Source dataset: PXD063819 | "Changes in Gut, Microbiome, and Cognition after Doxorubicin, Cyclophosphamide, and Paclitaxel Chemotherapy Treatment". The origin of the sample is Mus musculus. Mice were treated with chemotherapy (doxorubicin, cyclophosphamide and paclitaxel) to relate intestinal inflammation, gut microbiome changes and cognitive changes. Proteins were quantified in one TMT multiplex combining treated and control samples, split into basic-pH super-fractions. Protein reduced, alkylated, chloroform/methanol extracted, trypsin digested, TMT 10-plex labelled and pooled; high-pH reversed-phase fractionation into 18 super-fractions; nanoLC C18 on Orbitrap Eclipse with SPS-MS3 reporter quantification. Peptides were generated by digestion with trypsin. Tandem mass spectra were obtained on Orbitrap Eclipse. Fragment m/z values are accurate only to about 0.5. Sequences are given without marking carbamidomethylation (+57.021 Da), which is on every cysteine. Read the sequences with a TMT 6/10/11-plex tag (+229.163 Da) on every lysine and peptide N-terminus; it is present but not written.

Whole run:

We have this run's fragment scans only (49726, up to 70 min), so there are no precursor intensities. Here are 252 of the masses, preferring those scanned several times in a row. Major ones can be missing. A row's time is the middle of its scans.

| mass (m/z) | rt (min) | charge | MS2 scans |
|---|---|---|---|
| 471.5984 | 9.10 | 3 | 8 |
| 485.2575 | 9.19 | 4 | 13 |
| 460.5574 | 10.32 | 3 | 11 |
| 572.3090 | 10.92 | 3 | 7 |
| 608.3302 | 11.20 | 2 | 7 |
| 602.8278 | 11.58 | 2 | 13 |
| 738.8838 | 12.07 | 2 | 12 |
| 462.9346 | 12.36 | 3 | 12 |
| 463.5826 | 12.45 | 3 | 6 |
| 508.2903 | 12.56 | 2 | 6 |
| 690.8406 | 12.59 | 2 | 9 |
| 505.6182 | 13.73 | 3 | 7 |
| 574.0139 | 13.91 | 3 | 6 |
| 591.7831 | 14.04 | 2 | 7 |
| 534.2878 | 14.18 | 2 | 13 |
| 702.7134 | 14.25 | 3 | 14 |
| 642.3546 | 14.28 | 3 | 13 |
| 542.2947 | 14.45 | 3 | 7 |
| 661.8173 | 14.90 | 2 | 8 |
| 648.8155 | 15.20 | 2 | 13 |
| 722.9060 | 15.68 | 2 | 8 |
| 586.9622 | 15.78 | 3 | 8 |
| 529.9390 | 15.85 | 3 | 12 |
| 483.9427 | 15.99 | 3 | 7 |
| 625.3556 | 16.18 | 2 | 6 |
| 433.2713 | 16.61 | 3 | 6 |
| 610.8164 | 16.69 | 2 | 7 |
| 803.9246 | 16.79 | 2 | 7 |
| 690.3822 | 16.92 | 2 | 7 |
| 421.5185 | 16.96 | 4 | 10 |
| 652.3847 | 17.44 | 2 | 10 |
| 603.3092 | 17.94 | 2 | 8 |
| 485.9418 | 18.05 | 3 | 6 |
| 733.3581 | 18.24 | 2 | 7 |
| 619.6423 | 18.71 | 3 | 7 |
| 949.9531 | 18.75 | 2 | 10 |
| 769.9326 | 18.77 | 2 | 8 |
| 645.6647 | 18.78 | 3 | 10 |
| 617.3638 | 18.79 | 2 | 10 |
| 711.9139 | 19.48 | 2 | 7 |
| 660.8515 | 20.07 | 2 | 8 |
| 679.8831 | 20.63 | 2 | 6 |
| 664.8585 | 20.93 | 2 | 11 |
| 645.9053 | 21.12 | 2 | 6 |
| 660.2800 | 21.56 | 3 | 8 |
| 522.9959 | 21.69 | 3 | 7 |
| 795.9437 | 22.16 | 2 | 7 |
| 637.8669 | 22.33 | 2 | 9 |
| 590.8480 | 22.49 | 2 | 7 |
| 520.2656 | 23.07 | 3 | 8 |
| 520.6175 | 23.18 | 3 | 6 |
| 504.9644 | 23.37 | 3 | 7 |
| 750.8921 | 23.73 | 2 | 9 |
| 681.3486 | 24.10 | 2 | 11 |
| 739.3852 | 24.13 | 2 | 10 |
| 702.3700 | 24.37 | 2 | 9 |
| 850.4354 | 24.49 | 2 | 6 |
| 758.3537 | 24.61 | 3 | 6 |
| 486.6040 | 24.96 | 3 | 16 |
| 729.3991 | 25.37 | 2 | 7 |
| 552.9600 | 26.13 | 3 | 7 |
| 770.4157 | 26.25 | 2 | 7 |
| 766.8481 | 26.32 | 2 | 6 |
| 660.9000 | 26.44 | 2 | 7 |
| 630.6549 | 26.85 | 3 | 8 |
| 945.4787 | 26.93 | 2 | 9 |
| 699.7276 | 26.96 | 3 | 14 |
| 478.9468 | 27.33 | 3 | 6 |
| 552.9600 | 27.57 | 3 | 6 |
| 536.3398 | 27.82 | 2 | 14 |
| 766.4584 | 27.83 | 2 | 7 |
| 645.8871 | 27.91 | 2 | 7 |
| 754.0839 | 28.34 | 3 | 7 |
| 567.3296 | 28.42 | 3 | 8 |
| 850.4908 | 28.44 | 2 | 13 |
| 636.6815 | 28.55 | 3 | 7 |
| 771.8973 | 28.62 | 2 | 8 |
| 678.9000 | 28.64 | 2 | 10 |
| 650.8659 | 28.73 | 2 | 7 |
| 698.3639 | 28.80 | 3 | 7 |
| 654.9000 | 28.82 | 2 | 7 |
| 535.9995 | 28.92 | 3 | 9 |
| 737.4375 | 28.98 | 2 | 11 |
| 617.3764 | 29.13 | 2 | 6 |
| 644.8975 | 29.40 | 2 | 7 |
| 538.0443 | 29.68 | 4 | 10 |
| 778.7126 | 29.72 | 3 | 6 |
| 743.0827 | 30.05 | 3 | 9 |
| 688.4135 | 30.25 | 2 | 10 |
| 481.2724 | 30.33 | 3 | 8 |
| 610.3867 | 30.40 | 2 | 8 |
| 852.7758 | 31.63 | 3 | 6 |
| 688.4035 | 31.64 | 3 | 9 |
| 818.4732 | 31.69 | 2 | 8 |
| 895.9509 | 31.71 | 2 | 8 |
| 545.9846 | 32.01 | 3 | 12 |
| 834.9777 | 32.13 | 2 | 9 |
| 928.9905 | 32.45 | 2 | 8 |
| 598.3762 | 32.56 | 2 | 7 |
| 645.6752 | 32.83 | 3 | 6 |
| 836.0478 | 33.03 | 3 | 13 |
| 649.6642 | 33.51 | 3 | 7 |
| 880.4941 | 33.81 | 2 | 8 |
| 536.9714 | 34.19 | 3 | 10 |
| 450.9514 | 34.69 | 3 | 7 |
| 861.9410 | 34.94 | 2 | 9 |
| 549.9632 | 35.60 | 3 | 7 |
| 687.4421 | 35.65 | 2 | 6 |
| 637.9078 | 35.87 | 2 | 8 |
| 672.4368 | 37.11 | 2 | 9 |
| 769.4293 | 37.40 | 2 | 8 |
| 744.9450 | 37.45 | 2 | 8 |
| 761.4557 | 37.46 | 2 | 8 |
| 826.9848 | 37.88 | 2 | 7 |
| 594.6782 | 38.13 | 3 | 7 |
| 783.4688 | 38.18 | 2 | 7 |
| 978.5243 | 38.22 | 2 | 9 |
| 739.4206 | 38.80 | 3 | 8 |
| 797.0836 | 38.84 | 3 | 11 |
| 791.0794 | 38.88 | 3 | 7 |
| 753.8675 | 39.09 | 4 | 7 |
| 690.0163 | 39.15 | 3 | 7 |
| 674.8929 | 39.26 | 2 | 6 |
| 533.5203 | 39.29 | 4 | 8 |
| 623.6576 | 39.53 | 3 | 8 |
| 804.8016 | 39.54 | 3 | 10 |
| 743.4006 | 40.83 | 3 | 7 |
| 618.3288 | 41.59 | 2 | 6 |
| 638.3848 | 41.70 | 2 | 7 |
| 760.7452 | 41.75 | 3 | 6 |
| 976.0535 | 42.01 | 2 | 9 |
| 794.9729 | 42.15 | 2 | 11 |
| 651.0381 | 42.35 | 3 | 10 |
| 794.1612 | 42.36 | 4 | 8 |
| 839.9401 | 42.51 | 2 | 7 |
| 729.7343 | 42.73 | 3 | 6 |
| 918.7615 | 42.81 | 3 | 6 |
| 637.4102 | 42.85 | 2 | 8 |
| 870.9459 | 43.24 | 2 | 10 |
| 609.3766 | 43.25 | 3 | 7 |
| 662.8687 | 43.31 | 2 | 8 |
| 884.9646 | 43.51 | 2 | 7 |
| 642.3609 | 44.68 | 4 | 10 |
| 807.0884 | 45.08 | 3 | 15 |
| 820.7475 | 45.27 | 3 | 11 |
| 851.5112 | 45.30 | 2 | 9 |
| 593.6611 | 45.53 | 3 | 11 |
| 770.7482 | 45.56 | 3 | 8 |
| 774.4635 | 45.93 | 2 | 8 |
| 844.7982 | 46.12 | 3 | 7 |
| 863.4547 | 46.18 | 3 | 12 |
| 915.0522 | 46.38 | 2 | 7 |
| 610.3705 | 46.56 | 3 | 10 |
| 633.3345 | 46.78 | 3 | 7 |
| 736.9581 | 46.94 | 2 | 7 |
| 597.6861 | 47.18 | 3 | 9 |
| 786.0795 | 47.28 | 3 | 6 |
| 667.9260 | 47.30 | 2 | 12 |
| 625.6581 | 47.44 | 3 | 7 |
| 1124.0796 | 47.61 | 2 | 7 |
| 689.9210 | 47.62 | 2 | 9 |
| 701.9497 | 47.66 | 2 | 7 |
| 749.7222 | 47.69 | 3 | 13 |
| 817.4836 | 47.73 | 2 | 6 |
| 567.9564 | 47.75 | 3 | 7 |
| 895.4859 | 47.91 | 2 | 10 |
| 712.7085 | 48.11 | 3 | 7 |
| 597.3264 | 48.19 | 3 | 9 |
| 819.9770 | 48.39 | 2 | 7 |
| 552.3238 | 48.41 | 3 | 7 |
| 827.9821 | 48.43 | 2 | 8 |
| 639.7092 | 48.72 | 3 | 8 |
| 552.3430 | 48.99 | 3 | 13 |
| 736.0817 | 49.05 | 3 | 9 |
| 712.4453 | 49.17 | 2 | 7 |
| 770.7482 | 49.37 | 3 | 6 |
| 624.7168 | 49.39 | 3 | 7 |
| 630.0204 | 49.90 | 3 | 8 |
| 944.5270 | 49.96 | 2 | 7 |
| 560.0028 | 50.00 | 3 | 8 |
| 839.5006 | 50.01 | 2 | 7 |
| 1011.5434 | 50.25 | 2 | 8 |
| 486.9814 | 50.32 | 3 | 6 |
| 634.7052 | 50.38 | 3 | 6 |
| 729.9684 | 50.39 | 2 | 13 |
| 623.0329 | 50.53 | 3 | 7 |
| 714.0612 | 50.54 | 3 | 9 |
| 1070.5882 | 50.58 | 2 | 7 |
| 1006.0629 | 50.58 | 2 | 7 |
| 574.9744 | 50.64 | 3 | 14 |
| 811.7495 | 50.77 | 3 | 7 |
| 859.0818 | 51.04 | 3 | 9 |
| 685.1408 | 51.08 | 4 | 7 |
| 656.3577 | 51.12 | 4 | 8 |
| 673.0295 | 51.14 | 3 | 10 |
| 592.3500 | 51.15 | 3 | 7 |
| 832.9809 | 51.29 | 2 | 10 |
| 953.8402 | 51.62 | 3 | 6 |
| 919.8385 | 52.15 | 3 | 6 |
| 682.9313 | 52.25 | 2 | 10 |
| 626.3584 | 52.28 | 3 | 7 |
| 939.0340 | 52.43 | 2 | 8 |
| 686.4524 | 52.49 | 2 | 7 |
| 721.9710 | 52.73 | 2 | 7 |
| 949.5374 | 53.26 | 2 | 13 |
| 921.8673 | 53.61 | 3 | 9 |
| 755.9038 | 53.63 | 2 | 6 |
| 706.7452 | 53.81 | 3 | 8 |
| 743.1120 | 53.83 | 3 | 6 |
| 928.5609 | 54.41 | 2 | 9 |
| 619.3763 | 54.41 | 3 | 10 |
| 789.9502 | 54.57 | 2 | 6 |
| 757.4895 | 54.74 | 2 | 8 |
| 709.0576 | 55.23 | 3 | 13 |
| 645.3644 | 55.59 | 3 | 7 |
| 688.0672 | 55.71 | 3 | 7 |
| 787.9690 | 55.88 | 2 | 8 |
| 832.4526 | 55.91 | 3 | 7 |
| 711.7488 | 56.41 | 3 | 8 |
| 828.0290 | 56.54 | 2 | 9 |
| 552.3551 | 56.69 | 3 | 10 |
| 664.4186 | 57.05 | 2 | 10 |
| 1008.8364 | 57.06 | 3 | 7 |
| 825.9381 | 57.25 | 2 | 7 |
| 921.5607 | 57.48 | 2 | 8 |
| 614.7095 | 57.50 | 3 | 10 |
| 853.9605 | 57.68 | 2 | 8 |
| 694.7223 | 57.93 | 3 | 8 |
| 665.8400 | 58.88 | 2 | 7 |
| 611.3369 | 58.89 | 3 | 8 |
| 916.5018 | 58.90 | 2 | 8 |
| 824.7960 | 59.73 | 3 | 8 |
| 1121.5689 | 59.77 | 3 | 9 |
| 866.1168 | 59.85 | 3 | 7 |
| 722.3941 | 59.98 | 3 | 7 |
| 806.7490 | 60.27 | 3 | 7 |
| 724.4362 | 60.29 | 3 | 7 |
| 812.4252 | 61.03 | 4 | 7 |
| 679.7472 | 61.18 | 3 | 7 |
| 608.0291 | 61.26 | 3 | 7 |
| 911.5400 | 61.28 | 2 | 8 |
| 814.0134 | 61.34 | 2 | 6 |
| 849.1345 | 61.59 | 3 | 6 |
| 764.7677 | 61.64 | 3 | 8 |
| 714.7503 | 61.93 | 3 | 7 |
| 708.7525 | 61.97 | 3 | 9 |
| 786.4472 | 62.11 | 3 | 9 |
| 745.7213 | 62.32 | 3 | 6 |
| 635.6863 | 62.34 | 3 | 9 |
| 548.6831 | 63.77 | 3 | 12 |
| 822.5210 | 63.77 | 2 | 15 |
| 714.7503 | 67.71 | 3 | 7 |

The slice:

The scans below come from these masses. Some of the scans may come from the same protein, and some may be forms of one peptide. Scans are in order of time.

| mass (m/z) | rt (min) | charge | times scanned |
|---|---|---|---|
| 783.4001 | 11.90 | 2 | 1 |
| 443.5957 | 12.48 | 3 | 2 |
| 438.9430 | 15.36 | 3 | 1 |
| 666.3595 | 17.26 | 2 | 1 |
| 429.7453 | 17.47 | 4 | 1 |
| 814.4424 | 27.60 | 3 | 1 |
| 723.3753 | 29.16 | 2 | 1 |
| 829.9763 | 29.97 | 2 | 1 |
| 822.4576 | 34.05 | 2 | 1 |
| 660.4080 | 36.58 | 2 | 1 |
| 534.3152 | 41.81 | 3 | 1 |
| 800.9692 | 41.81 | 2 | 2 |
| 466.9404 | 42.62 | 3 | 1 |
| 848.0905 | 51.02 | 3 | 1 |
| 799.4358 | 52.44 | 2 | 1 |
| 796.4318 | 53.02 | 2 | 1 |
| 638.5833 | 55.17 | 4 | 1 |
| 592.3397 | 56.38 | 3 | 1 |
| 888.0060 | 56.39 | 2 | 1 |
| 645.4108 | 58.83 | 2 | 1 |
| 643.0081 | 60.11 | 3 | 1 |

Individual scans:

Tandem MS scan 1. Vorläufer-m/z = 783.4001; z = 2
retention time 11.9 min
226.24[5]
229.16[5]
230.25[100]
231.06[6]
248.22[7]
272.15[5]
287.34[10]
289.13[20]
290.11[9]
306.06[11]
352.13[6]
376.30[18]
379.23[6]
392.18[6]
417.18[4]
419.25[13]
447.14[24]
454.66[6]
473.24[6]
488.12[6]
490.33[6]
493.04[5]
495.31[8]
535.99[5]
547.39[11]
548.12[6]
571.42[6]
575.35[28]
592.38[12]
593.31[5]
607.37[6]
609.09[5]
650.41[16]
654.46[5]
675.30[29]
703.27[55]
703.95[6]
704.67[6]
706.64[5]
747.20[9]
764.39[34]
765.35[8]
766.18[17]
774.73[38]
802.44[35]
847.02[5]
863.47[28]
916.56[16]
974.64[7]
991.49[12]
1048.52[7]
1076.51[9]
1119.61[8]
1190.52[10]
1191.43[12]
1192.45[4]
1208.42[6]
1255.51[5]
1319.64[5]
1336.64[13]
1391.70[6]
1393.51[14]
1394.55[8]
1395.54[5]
Peak assignments:
y1 376.30
y2 490.33
y3 650.41
y4 764.39
y5 863.47
y6 991.49
y7 1119.61
b1 287.34
b2 447.14
b3 575.35
b4 703.27
b5 802.44
b6 916.56
b7 1076.51
b8 1190.52
y2-17 473.24
a2 419.25
a3 547.39
a7 1048.52
parent-18^2 774.73
y4 iso1 765.35
Proposed peptide: GCQQVNCNK [0.99]

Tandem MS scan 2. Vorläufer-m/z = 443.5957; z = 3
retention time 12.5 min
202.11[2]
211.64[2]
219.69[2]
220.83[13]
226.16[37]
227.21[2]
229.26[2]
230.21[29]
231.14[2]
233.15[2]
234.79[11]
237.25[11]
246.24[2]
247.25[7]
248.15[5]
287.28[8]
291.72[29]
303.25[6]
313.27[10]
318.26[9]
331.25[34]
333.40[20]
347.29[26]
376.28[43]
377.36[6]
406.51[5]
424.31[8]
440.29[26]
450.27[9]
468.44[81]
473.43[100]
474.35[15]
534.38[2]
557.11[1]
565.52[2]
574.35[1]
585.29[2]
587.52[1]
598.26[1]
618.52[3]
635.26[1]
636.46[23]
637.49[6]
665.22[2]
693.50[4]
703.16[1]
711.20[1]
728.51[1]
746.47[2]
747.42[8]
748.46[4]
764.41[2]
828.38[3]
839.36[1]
Peak assignments:
y1 376.28
y2 473.43
y2^2 237.25
y3 636.46
b1 331.25
b2^2 234.79
b3 565.52
b4 693.50
b4^2 347.29
y3-18 618.52
b2-18 450.27
a1 303.25
a2 440.29
b2 or b6-18^2 468.44
y1 iso1 377.36
y2 iso1 474.35
y3 iso1 637.49
Proposed peptide: THPQYPK [0.99]

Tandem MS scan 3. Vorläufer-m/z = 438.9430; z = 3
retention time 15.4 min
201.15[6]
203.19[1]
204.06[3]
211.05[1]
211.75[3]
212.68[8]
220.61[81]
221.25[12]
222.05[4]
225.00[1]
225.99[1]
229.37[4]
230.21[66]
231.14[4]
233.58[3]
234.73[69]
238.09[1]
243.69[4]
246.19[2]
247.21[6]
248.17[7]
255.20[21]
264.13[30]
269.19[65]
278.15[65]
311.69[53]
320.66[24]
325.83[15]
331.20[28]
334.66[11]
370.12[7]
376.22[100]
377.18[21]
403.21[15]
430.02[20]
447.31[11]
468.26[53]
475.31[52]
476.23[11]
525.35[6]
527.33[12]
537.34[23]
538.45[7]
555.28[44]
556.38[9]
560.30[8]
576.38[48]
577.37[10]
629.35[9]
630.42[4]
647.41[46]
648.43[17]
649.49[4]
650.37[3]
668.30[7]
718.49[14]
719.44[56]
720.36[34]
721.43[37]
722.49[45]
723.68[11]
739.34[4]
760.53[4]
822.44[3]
Peak assignments:
y1 376.22
y2 475.31
y3 576.38
y4 647.41
y5 760.53
b1 331.20
b2 468.26
b2^2 234.73
b3 555.28
b3^2 278.15
b4 668.30
b4^2 334.66
b5 739.34
b5^2 370.12
y4-18 629.35
b3-18 537.34
b4-18^2 325.83
b6-18 822.44
a3 527.33
y1 iso1 377.18
y2 iso1 476.23
b3-18 iso1 538.45
b3 iso1 556.38
y3 iso1 577.37
y4 iso1 648.43
Proposed peptide: THSLATVK [0.99]

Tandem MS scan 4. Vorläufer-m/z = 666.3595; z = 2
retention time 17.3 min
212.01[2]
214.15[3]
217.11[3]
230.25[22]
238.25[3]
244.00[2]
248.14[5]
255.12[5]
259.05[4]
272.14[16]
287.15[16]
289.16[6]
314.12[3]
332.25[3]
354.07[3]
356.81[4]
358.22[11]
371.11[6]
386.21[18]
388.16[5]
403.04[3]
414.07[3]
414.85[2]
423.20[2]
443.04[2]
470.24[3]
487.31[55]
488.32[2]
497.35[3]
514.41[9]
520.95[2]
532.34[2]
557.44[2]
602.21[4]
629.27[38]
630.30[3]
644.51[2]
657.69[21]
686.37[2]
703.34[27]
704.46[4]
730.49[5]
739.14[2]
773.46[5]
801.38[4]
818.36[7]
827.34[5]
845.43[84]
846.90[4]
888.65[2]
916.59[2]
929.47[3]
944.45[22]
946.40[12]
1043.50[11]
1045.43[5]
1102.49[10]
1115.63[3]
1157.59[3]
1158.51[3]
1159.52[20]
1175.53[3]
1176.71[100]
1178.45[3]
Peak assignments:
y2 289.16
y3 388.16
y4 487.31
y5 602.21
y6 703.34
y7 818.36
y8 946.40
y9 1045.43
b1 287.15
b2 386.21
b4 629.27
b5 730.49
b6 845.43
b7 944.45
b8 1043.50
b9 1157.59
y2-17 272.14
y3-17 371.11
y4-17 470.24
y6-17 686.37
y7-17 801.38
y8-17 929.47
b3-17 497.35
b6-18 827.34
a2 358.22
b3 or y9-18^2 514.41
y4 iso1 488.32
b4 iso1 630.30
y6 iso1 704.46
b9 iso1 1158.51
Proposed peptide: GVQDTDVVNR [0.99]

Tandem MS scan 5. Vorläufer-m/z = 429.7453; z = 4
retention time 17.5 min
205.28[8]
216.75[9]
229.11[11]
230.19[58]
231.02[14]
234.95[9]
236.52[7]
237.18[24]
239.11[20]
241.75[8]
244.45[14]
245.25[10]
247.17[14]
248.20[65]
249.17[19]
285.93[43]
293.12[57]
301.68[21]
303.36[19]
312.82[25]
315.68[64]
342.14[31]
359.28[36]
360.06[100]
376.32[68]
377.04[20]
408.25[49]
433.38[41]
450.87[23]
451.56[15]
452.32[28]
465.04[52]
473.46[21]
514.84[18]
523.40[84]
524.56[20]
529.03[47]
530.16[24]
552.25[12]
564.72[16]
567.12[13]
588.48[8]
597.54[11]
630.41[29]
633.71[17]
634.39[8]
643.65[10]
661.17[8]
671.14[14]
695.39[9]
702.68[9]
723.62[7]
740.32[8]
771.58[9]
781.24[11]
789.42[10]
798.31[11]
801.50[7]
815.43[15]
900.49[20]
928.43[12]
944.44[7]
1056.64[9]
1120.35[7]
Peak assignments:
y1 376.32
y2 523.40
y5^2 451.56
b3 630.41
b3^2 315.68
b5 815.43
b5^2 408.25
b6 928.43
b6^2 465.04
b7 1056.64
b7^2 529.03
b8^2 597.54
b9^2 671.14
y4-17 771.58
b4-18 740.32
b8-18^2 588.48
y2 iso1 524.56
Proposed peptide: REDQGLQHFK [0.99]

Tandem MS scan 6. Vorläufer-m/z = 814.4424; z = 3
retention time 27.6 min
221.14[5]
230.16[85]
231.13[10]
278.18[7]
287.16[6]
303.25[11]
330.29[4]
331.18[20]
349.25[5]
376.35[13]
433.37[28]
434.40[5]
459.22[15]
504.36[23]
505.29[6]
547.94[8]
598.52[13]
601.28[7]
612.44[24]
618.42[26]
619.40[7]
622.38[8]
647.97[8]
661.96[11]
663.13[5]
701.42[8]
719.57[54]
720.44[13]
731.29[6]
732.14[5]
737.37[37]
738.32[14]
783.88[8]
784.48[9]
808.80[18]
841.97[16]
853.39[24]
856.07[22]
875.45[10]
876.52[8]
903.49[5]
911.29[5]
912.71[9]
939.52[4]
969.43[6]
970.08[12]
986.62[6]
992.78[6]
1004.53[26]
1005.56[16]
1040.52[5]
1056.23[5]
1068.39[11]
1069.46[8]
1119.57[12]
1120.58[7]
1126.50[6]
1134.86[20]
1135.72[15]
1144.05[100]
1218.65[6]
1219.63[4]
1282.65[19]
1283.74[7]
Peak assignments:
y1 376.35
y2 433.37
y3 504.36
y4 618.42
y7 875.45
y8 1004.53
y9 1119.57
y10 1218.65
y12^2 853.39
y15^2 1056.23
b1 331.18
b2 459.22
b2^2 230.16
b3 622.38
b4 737.37
b5^2 547.94
b6^2 612.44
b8^2 719.57
b9^2 783.88
b11^2 856.07
b12^2 912.71
b13^2 969.43
y8-18 986.62
b12-18^2 903.49
a1 303.25
b7^2 or y14^3 661.96
parent-18^3 808.80
y2 iso1 434.40
y3 iso1 505.29
y4 iso1 619.40
b4 iso1 738.32
y8 iso1 1005.56
y9 iso1 1120.58
y10 iso1 1219.63
Proposed peptide: TQYDKEVDEGSLNAGK [0.99]

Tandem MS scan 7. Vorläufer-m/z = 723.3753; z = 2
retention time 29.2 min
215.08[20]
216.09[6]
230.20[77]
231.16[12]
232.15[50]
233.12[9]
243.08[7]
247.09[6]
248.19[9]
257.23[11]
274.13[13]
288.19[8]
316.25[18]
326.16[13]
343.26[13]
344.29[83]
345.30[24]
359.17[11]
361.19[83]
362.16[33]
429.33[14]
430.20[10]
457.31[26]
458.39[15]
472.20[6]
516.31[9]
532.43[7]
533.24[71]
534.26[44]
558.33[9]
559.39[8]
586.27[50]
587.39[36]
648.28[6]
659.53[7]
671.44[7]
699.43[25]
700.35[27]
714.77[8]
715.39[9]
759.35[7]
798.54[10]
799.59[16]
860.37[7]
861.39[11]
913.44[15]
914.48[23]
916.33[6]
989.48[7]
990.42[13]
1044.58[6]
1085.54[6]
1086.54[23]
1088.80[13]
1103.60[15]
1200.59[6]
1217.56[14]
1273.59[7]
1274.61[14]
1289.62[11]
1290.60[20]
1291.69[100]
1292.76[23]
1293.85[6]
Peak assignments:
y2 232.15
y3 361.19
y5 533.24
y6 648.28
y8 860.37
y9 989.48
b1 344.29
b2 457.31
b3 586.27
b4 699.43
b5 798.54
b6 913.44
y2-17 215.08
y3-18 343.26
y5-17 516.31
a1 316.25
a2 429.33
a3 558.33
a4 671.44
Proposed peptide: NIELVDGDEGR [0.99]

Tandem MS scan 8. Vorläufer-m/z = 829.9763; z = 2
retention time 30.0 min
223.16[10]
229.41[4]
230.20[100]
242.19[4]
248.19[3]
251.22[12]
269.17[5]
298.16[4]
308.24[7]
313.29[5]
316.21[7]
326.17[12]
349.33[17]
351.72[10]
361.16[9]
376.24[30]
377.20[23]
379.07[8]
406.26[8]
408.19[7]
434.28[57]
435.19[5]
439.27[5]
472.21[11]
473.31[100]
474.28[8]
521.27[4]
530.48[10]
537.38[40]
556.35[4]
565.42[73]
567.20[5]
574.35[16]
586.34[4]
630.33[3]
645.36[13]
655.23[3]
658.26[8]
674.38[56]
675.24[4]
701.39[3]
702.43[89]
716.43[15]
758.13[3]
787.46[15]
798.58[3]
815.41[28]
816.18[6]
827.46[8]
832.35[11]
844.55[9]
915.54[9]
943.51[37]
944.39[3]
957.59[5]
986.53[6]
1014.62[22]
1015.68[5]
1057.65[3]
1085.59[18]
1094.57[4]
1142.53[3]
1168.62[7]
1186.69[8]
Peak assignments:
y1 376.24
y2 473.31
y3 574.35
y4 645.36
y5 716.43
y6 844.55
y7 957.59
y8 1094.57
b1 377.20
b2 434.28
b3 565.42
b4 702.43
b5 815.41
b6 943.51
b6^2 472.21
b7 1014.62
b8 1085.59
b9 1186.69
y3-18 556.35
y6-17 827.46
b9-18 1168.62
a1 349.33
a2 406.26
a3 537.38
a4 674.38
a5 787.46
a6 915.54
a7 986.53
a8 1057.65
b2 iso1 435.19
y2 iso1 474.28
b6 iso1 944.39
b7 iso1 1015.68
Proposed peptide: FGMHLQAATPK [0.99]

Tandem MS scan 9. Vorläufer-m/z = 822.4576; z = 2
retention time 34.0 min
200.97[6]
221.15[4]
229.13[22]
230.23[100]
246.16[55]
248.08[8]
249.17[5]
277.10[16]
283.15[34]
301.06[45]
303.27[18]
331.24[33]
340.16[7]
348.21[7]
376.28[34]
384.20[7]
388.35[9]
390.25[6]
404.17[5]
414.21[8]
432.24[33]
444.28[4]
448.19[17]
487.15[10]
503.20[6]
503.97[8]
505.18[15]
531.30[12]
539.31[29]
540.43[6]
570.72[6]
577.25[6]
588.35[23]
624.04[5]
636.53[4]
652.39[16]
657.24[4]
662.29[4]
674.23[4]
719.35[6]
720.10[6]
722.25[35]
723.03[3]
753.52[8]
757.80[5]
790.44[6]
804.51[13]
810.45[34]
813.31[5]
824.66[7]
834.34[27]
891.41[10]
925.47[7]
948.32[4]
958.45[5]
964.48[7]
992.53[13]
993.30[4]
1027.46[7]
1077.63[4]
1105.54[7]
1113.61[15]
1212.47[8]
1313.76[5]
Peak assignments:
y1 376.28
y2 539.31
y3 652.39
y4 753.52
y5 810.45
y6 925.47
y8 1113.61
y10 1313.76
y10^2 657.24
b1 331.24
b2 432.24
b3 531.30
b4 588.35
b5 719.35
b6 834.34
b7 891.41
b8 992.53
b9 1105.54
b2-18 414.21
a1 303.27
a2 404.17
a8 964.48
a9 1077.63
y2 iso1 540.43
Proposed peptide: TTVGMDGTLYK [0.99]

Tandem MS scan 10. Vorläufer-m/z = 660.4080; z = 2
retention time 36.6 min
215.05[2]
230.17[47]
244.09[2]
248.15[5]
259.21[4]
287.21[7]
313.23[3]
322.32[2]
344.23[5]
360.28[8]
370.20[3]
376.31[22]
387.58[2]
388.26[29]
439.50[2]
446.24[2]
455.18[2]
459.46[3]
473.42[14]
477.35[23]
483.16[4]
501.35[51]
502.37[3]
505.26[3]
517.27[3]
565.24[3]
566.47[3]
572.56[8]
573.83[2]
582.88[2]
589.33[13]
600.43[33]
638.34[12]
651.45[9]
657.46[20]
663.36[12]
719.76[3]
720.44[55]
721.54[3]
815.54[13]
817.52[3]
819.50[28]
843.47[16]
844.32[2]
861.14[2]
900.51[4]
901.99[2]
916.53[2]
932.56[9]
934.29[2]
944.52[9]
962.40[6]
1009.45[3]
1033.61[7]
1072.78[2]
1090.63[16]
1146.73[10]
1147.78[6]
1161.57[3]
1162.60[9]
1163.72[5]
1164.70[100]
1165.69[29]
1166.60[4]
Peak assignments:
y1 376.31
y2 477.35
y3 663.36
y4 720.44
y5 819.50
y6 932.56
y7 1033.61
y7^2 517.27
b1 287.21
b2 388.26
b3 501.35
b4 600.43
b5 657.46
b6 843.47
b7 944.52
b2-18 370.20
a1 259.21
a2 360.28
a3 473.42
a6 815.54
a7 916.53
parent-18^2 651.45
b3 iso1 502.37
y4 iso1 721.54
b6 iso1 844.32
Proposed peptide: GTLVGWTK [0.99]

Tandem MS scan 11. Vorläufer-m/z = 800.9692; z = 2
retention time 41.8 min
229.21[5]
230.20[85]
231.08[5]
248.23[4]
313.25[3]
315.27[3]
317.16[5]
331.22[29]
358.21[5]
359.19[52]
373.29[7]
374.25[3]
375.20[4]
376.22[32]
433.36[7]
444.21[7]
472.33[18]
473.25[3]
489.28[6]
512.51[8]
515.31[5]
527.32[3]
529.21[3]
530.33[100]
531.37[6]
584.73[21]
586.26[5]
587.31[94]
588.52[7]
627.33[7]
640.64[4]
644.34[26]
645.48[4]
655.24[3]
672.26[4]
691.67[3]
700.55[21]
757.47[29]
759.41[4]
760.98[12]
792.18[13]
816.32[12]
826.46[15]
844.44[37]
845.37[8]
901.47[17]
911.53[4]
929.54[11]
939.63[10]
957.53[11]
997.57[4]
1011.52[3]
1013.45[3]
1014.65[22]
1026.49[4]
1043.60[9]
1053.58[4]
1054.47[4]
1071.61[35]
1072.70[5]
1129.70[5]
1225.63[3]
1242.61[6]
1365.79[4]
Peak assignments:
y1 376.22
y2 433.36
y3 530.33
y4 644.34
y5 757.47
y6 844.44
y7 901.47
y8 1014.65
y9 1129.70
y10 1242.61
b1 359.19
b2 472.33
b3 587.31
b4 700.55
b7 957.53
b8 1071.61
b10 1225.63
y1-18 358.21
y4-17 627.33
y8-17 997.57
b7-18 939.63
b8-18 1053.58
a1 331.22
a2 444.21
a7 929.54
a8 1043.60
b6-18 or y6-18 826.46
parent-18^2 792.18
b2 iso1 473.25
y3 iso1 531.37
y4 iso1 645.48
y6 iso1 845.37
b8 iso1 1072.70
Proposed peptide: ELDLGSLNPGK [0.99]

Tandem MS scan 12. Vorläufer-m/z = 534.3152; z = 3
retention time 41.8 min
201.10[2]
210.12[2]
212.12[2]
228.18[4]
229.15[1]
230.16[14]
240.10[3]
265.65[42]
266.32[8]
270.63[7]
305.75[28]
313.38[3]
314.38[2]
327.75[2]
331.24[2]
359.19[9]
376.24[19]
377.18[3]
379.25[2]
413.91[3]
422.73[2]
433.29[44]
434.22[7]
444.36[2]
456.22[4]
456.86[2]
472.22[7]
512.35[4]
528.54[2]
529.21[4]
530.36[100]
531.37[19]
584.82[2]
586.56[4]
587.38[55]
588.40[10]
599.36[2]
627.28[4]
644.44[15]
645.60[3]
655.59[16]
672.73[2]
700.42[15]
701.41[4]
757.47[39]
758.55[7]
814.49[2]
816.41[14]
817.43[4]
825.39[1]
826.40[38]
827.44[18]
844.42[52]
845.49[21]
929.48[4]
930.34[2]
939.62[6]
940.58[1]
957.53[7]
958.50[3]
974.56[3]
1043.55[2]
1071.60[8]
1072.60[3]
The same neutral mass as scan 11, at another charge and at about the same time. The peaks in common include scan 11's b3, b4, b7, b8, y1, y2, y3 and y4.
Peak assignments:
y1 376.24
y2 433.29
y3 530.36
y3^2 265.65
y4 644.44
b1 359.19
b2 472.22
b3 587.38
b4 700.42
b7 957.53
b8 1071.60
b9^2 584.82
y3-18 512.35
b6-18 826.40
b7-18 939.62
a1 331.24
y5 or b5 757.47
b6 or y6 844.42
y1 iso1 377.18
y2 iso1 434.22
y3 iso1 531.37
b3 iso1 588.40
y4 iso1 645.60
b4 iso1 701.41
b6-18 iso1 827.44
b7-18 iso1 940.58
b7 iso1 958.50
b8 iso1 1072.60
Proposed peptide: ELDLGSLNPGK [0.99]

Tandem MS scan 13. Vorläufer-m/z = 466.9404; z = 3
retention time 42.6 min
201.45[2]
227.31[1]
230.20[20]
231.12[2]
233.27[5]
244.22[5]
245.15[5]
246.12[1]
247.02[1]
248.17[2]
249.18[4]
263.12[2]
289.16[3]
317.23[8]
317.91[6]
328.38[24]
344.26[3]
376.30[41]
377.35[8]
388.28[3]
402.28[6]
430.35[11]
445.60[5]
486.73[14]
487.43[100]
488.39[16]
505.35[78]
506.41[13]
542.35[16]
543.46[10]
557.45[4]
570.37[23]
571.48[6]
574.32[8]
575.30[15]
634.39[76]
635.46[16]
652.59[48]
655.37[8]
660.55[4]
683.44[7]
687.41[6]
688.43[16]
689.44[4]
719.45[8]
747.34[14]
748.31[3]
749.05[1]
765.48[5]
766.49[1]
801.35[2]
Peak assignments:
y1 376.30
y2 505.35
y3 652.59
y4 765.48
b1 317.23
b2 430.35
b3 487.43
b4 634.39
b5 747.34
a1 289.16
a2 402.28
y1 iso1 377.35
b3 iso1 488.39
y2 iso1 506.41
b4 iso1 635.46
b5 iso1 748.31
y4 iso1 766.49
Proposed peptide: SLGM(+15.99)IFEK [0.99]

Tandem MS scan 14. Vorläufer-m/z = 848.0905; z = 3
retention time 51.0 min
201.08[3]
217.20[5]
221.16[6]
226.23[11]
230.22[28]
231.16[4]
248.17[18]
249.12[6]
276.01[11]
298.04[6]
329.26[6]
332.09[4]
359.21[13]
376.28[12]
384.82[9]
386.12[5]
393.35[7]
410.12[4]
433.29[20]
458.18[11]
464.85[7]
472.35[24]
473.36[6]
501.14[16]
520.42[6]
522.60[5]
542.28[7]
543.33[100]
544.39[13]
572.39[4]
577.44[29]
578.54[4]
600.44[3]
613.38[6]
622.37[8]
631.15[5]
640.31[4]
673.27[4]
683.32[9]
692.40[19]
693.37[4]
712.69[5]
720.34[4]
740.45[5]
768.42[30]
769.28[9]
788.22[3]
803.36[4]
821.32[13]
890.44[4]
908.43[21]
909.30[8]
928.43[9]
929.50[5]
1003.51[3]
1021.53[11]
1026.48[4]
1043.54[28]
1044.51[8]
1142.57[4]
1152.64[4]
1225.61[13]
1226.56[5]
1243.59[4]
Peak assignments:
y1 376.28
y2 433.29
y2^2 217.20
y3 520.42
y4 577.44
y5 692.40
y6 821.32
y7 908.43
y8 1021.53
y9 1152.64
b1 359.21
b2 472.35
b3 543.33
b4 640.31
b5 768.42
b5^2 384.82
b6 928.43
b7 1043.54
b8 1142.57
b9 1243.59
y6-18 803.36
y7-18 890.44
b7-17 1026.48
b9-18 1225.61
b9-18^2 613.38
a5 740.45
b2 iso1 473.36
b3 iso1 544.39
y4 iso1 578.54
y5 iso1 693.37
b5 iso1 769.28
y7 iso1 909.30
b6 iso1 929.50
b7 iso1 1044.51
Proposed peptide: ELAPQCDVTFMLSEDGSGK [0.99]

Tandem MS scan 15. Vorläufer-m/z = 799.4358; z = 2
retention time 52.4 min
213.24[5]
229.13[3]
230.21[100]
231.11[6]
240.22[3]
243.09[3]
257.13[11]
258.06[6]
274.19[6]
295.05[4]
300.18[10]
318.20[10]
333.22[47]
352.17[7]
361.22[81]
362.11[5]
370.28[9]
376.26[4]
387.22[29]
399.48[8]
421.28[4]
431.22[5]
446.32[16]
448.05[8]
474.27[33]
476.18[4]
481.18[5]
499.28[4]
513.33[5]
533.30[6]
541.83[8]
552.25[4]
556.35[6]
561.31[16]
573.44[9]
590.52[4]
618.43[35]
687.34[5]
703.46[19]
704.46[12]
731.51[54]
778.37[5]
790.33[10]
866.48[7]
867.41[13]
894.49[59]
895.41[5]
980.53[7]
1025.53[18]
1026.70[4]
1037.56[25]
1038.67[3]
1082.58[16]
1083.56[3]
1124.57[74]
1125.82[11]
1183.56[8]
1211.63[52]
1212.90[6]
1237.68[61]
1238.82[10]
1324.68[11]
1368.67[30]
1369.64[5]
Peak assignments:
y2 274.19
y3 387.22
y5 573.44
y7 867.41
y8 980.53
y9 1037.56
y10 1124.57
y11 1237.68
b1 361.22
b2 474.27
b3 561.31
b4 618.43
b5 731.51
b6 894.49
b7 1025.53
b8 1082.58
b9 1211.63
b10 1324.68
y2-17 257.13
y3-17 370.28
y4-17 499.28
y5-17 556.35
y6-17 687.34
a1 333.22
a2 446.32
a3 533.30
a5 703.46
a6 866.48
a9 1183.56
parent-18^2 790.33
b1 iso1 362.11
b6 iso1 895.41
b7 iso1 1026.70
y9 iso1 1038.67
b8 iso1 1083.56
y11 iso1 1238.82
Proposed peptide: MISGLYMGELVR [0.99]

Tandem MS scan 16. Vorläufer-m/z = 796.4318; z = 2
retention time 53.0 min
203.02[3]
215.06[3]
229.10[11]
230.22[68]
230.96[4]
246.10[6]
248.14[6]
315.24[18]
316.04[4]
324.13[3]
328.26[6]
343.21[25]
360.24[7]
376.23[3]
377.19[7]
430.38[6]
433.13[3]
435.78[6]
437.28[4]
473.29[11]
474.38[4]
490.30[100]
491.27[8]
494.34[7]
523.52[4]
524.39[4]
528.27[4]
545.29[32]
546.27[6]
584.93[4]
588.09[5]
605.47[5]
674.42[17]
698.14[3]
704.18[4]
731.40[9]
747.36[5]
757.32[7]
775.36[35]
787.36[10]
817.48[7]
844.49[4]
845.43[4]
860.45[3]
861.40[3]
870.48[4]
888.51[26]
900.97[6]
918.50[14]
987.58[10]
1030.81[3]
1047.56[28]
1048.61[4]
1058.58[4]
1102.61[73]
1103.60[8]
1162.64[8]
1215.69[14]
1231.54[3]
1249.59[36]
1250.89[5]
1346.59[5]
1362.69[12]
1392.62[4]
Peak assignments:
y2 246.10
y3 377.19
y4 490.30
y5 605.47
y7 817.48
y8 918.50
y9 1047.56
y10 1162.64
y11 1249.59
b1 343.21
b2 430.38
b3 545.29
b4 674.42
b5 775.36
b6 888.51
b7 987.58
b8 1102.61
b9 1215.69
b10 1346.59
y2-17 229.10
y3-17 360.24
y4-17 473.29
y11-18 1231.54
b3-17 528.27
b5-18 757.32
b6-18 870.48
a1 315.24
a5 747.36
parent-18^2 787.36
y4-17 iso1 474.38
y4 iso1 491.27
b3 iso1 546.27
y9 iso1 1048.61
b8 iso1 1103.60
Proposed peptide: LSDETLVDIMAR [0.99]

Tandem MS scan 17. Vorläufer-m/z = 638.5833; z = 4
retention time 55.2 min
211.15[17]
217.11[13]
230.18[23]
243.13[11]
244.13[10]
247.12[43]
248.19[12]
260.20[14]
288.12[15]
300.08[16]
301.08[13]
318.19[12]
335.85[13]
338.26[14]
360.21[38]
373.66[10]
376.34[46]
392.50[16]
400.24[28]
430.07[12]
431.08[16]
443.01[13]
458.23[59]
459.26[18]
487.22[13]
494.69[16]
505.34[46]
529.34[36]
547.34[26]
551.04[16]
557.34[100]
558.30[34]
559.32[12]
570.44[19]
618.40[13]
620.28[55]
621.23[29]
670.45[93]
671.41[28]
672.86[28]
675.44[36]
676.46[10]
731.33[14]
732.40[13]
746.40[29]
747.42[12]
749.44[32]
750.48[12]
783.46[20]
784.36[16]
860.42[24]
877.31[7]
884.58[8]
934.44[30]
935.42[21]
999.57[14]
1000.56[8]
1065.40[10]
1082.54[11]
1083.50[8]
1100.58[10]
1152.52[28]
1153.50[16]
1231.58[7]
Peak assignments:
y1 376.34
y2 505.34
y3 620.28
y4 749.44
y5 877.31
y6 934.44
y7 1065.40
y8 1152.52
b3 458.23
b4 557.34
b5 670.45
b6 783.46
b7 884.58
b8 999.57
b9 1100.58
b9^2 551.04
y4-18 731.33
y5-17 860.42
a4 529.34
b3 iso1 459.26
b4 iso1 558.30
y3 iso1 621.23
b5 iso1 671.41
y4 iso1 750.48
y6 iso1 935.42
b8 iso1 1000.56
y8 iso1 1153.50
Proposed peptide: GGNVLITDTWISMGQEDEK [0.99]

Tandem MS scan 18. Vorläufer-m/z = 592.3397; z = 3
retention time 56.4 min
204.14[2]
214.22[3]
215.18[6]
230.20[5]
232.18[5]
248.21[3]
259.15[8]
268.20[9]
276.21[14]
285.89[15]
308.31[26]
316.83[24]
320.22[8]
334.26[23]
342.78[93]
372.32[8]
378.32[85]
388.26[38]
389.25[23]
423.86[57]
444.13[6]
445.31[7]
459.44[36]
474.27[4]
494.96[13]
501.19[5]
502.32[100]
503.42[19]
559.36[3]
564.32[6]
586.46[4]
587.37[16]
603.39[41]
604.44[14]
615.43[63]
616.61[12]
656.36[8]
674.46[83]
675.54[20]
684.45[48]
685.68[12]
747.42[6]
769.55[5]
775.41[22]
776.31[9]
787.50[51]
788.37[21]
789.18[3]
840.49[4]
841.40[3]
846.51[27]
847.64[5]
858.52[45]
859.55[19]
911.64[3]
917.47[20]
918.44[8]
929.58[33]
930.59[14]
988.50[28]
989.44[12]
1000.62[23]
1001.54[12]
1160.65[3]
Peak assignments:
y2 276.21
y3 389.25
y5 603.39
y6 674.46
y7 787.50
y8 858.52
y9 929.58
y10 1000.62
y11 1160.65
b2 388.26
b4 615.43
b4^2 308.31
b5 775.41
b6 846.51
b6^2 423.86
b7 917.47
b7^2 459.44
b8 988.50
b8^2 494.96
y2-17 259.15
y3-17 372.32
y6-18 656.36
y7-18 769.55
y8-18 840.49
y9-18 911.64
a3 474.27
a5 747.42
y4 or b3 502.32
y5 iso1 604.44
b4 iso1 616.61
y6 iso1 675.54
b5 iso1 776.31
y7 iso1 788.37
b6 iso1 847.64
y8 iso1 859.55
b7 iso1 918.44
y9 iso1 930.59
b8 iso1 989.44
y10 iso1 1001.54
Proposed peptide: SANLCAAALATILTR [0.99]

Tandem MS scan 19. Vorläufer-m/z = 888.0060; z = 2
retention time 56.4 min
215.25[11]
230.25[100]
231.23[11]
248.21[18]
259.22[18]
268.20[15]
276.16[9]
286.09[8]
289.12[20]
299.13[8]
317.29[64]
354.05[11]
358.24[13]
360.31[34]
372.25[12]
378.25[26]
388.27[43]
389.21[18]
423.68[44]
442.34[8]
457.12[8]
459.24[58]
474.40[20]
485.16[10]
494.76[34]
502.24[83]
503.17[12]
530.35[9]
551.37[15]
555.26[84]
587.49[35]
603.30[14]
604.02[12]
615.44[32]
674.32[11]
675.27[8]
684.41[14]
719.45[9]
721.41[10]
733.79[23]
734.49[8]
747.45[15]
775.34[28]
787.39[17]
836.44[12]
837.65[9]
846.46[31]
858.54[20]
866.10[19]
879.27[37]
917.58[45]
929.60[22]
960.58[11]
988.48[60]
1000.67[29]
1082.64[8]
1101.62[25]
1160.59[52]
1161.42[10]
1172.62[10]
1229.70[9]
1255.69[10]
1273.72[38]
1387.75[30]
The same neutral mass as scan 18, in a different charge state and at about the same time. Shared peaks include scan 18's y2, y5, y6, y7, y8, y9, y10 and y11.
Peak assignments:
y2 276.16
y5 603.30
y6 674.32
y7 787.39
y8 858.54
y9 929.60
y10 1000.67
y11 1160.59
y12 1273.72
y13 1387.75
b1 317.29
b2 388.27
b4 615.44
b5 775.34
b6 846.46
b7 917.58
b8 988.48
b9 1101.62
b10 1172.62
y2-17 259.22
y3-17 372.25
b3-17 485.16
a1 289.12
a2 360.31
a3 474.40
a4 587.49
a5 747.45
a8 960.58
b3 or y4 502.24
b11-18 or y12-18 1255.69
parent-18^2 879.27
y11 iso1 1161.42
Proposed peptide: SANLCAAALATILTR [0.99]

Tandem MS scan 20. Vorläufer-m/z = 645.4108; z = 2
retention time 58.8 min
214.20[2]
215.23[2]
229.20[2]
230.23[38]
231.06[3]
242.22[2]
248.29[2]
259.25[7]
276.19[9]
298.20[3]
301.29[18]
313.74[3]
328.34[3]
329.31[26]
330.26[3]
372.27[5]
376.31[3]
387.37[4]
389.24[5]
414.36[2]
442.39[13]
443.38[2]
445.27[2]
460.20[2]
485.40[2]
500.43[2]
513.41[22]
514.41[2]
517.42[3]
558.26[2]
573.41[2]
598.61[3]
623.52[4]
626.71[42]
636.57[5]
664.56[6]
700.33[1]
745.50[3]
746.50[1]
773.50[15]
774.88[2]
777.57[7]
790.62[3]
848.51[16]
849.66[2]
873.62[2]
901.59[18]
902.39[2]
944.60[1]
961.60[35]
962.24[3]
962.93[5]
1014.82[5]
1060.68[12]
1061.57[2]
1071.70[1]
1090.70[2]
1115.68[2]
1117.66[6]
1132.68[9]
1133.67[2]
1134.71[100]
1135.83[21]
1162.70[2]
Peak assignments:
y2 276.19
y4 517.42
y5 664.56
y6 777.57
y7 848.51
y8 961.60
b1 329.31
b2 442.39
b3 513.41
b5 773.50
b6 901.59
b7 1014.82
b8 1115.68
y3-17 372.27
a1 301.29
a2 414.36
a3 485.40
a6 873.62
parent-18^2 636.57
b2 iso1 443.38
b3 iso1 514.41
y7 iso1 849.66
b6 iso1 902.39
Proposed peptide: VLALFQLTR [0.99]

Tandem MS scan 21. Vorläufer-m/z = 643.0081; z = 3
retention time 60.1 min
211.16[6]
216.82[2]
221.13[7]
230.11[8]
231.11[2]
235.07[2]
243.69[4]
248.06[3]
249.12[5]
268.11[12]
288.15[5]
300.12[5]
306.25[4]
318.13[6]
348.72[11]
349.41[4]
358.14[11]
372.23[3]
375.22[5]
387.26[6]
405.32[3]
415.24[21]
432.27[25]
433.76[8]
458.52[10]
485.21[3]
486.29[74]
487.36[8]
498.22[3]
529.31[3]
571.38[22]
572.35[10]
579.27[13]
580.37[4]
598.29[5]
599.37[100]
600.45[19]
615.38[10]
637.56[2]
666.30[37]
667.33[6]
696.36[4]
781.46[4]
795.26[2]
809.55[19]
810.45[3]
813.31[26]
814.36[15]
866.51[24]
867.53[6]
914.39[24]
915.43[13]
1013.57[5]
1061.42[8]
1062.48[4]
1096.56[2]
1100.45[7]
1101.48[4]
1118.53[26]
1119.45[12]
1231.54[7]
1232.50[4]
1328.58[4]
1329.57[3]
Peak assignments:
y3 432.27
y4 579.27
y5 666.30
y6 813.31
y7 914.39
y8 1061.42
y9 1118.53
y10 1231.54
y11 1328.58
b2 358.14
b3 486.29
b4 599.37
b5 696.36
b5^2 348.72
b6 809.55
b7 866.51
b7^2 433.76
b8 1013.57
y2-17 318.13
y3-17 415.24
y6-18 795.26
y9-18 1100.45
a4 571.38
a6 781.46
b3 iso1 487.36
y4 iso1 580.37
b4 iso1 600.45
y5 iso1 667.33
b6 iso1 810.45
y6 iso1 814.36
b7 iso1 867.53
y7 iso1 915.43
y8 iso1 1062.48
y9 iso1 1119.45
y10 iso1 1232.50
y11 iso1 1329.57
Proposed peptide: GAQLPLGFTFSFPCR [0.99]

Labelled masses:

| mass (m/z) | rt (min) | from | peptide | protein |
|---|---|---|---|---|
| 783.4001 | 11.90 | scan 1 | GCQQVNCNK | Zc3hav1 |
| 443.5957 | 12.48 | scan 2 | THPQYPK | Hkdc1 |
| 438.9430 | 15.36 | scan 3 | THSLATVK | Hkdc1 |
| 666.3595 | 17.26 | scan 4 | GVQDTDVVNR | Hkdc1 |
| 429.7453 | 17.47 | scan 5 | REDQGLQHFK | Hkdc1 |
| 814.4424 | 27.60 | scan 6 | TQYDKEVDEGSLNAGK | Hkdc1 |
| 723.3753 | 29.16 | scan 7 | NIELVDGDEGR | Hkdc1 |
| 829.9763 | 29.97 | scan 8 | FGMHLQAATPK | Otc |
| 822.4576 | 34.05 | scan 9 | TTVGMDGTLYK | Hkdc1 |
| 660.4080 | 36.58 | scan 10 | GTLVGWTK | Hkdc1 |
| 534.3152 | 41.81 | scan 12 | ELDLGSLNPGK | Hkdc1 |
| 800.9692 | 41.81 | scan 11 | ELDLGSLNPGK | Hkdc1 |
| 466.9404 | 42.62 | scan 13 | SLGM(+15.99)IFEK | Otc |
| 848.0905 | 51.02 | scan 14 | ELAPQCDVTFMLSEDGSGK | Hkdc1 |
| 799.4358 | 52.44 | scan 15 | MISGLYMGELVR | Hkdc1 |
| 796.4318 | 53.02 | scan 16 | LSDETLVDIMAR | Hkdc1 |
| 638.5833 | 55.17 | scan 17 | GGNVLITDTWISMGQEDEK | Otc |
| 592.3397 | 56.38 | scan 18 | SANLCAAALATILTR | Hkdc1 |
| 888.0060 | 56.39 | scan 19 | SANLCAAALATILTR | Hkdc1 |
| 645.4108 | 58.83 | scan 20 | VLALFQLTR | Hkdc1 |
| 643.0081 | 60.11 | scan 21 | GAQLPLGFTFSFPCR | Hkdc1 |

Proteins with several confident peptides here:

- Scans 2, 3, 4, 5, 6, 7, 9, 10, 11, 12, 14, 15, 16, 18, 19, 20 and 21: 15 peptides of Hexokinase HKDC1 (Hkdc1, Q91W97). These scans cover residues 31-42, 179-188, 280-290, 296-307, 382-396, 408-425, 473-481, 503-510, 590-604, 611-618, 689-699, 720-735, 843-852 and 878-896 of its 915 residues.
- Scans 8, 13 and 17: 3 peptides of Ornithine transcarbamylase, mitochondrial (Otc, P11725). These scans cover residues 81-88, 211-221 and 256-274 of its 354 residues.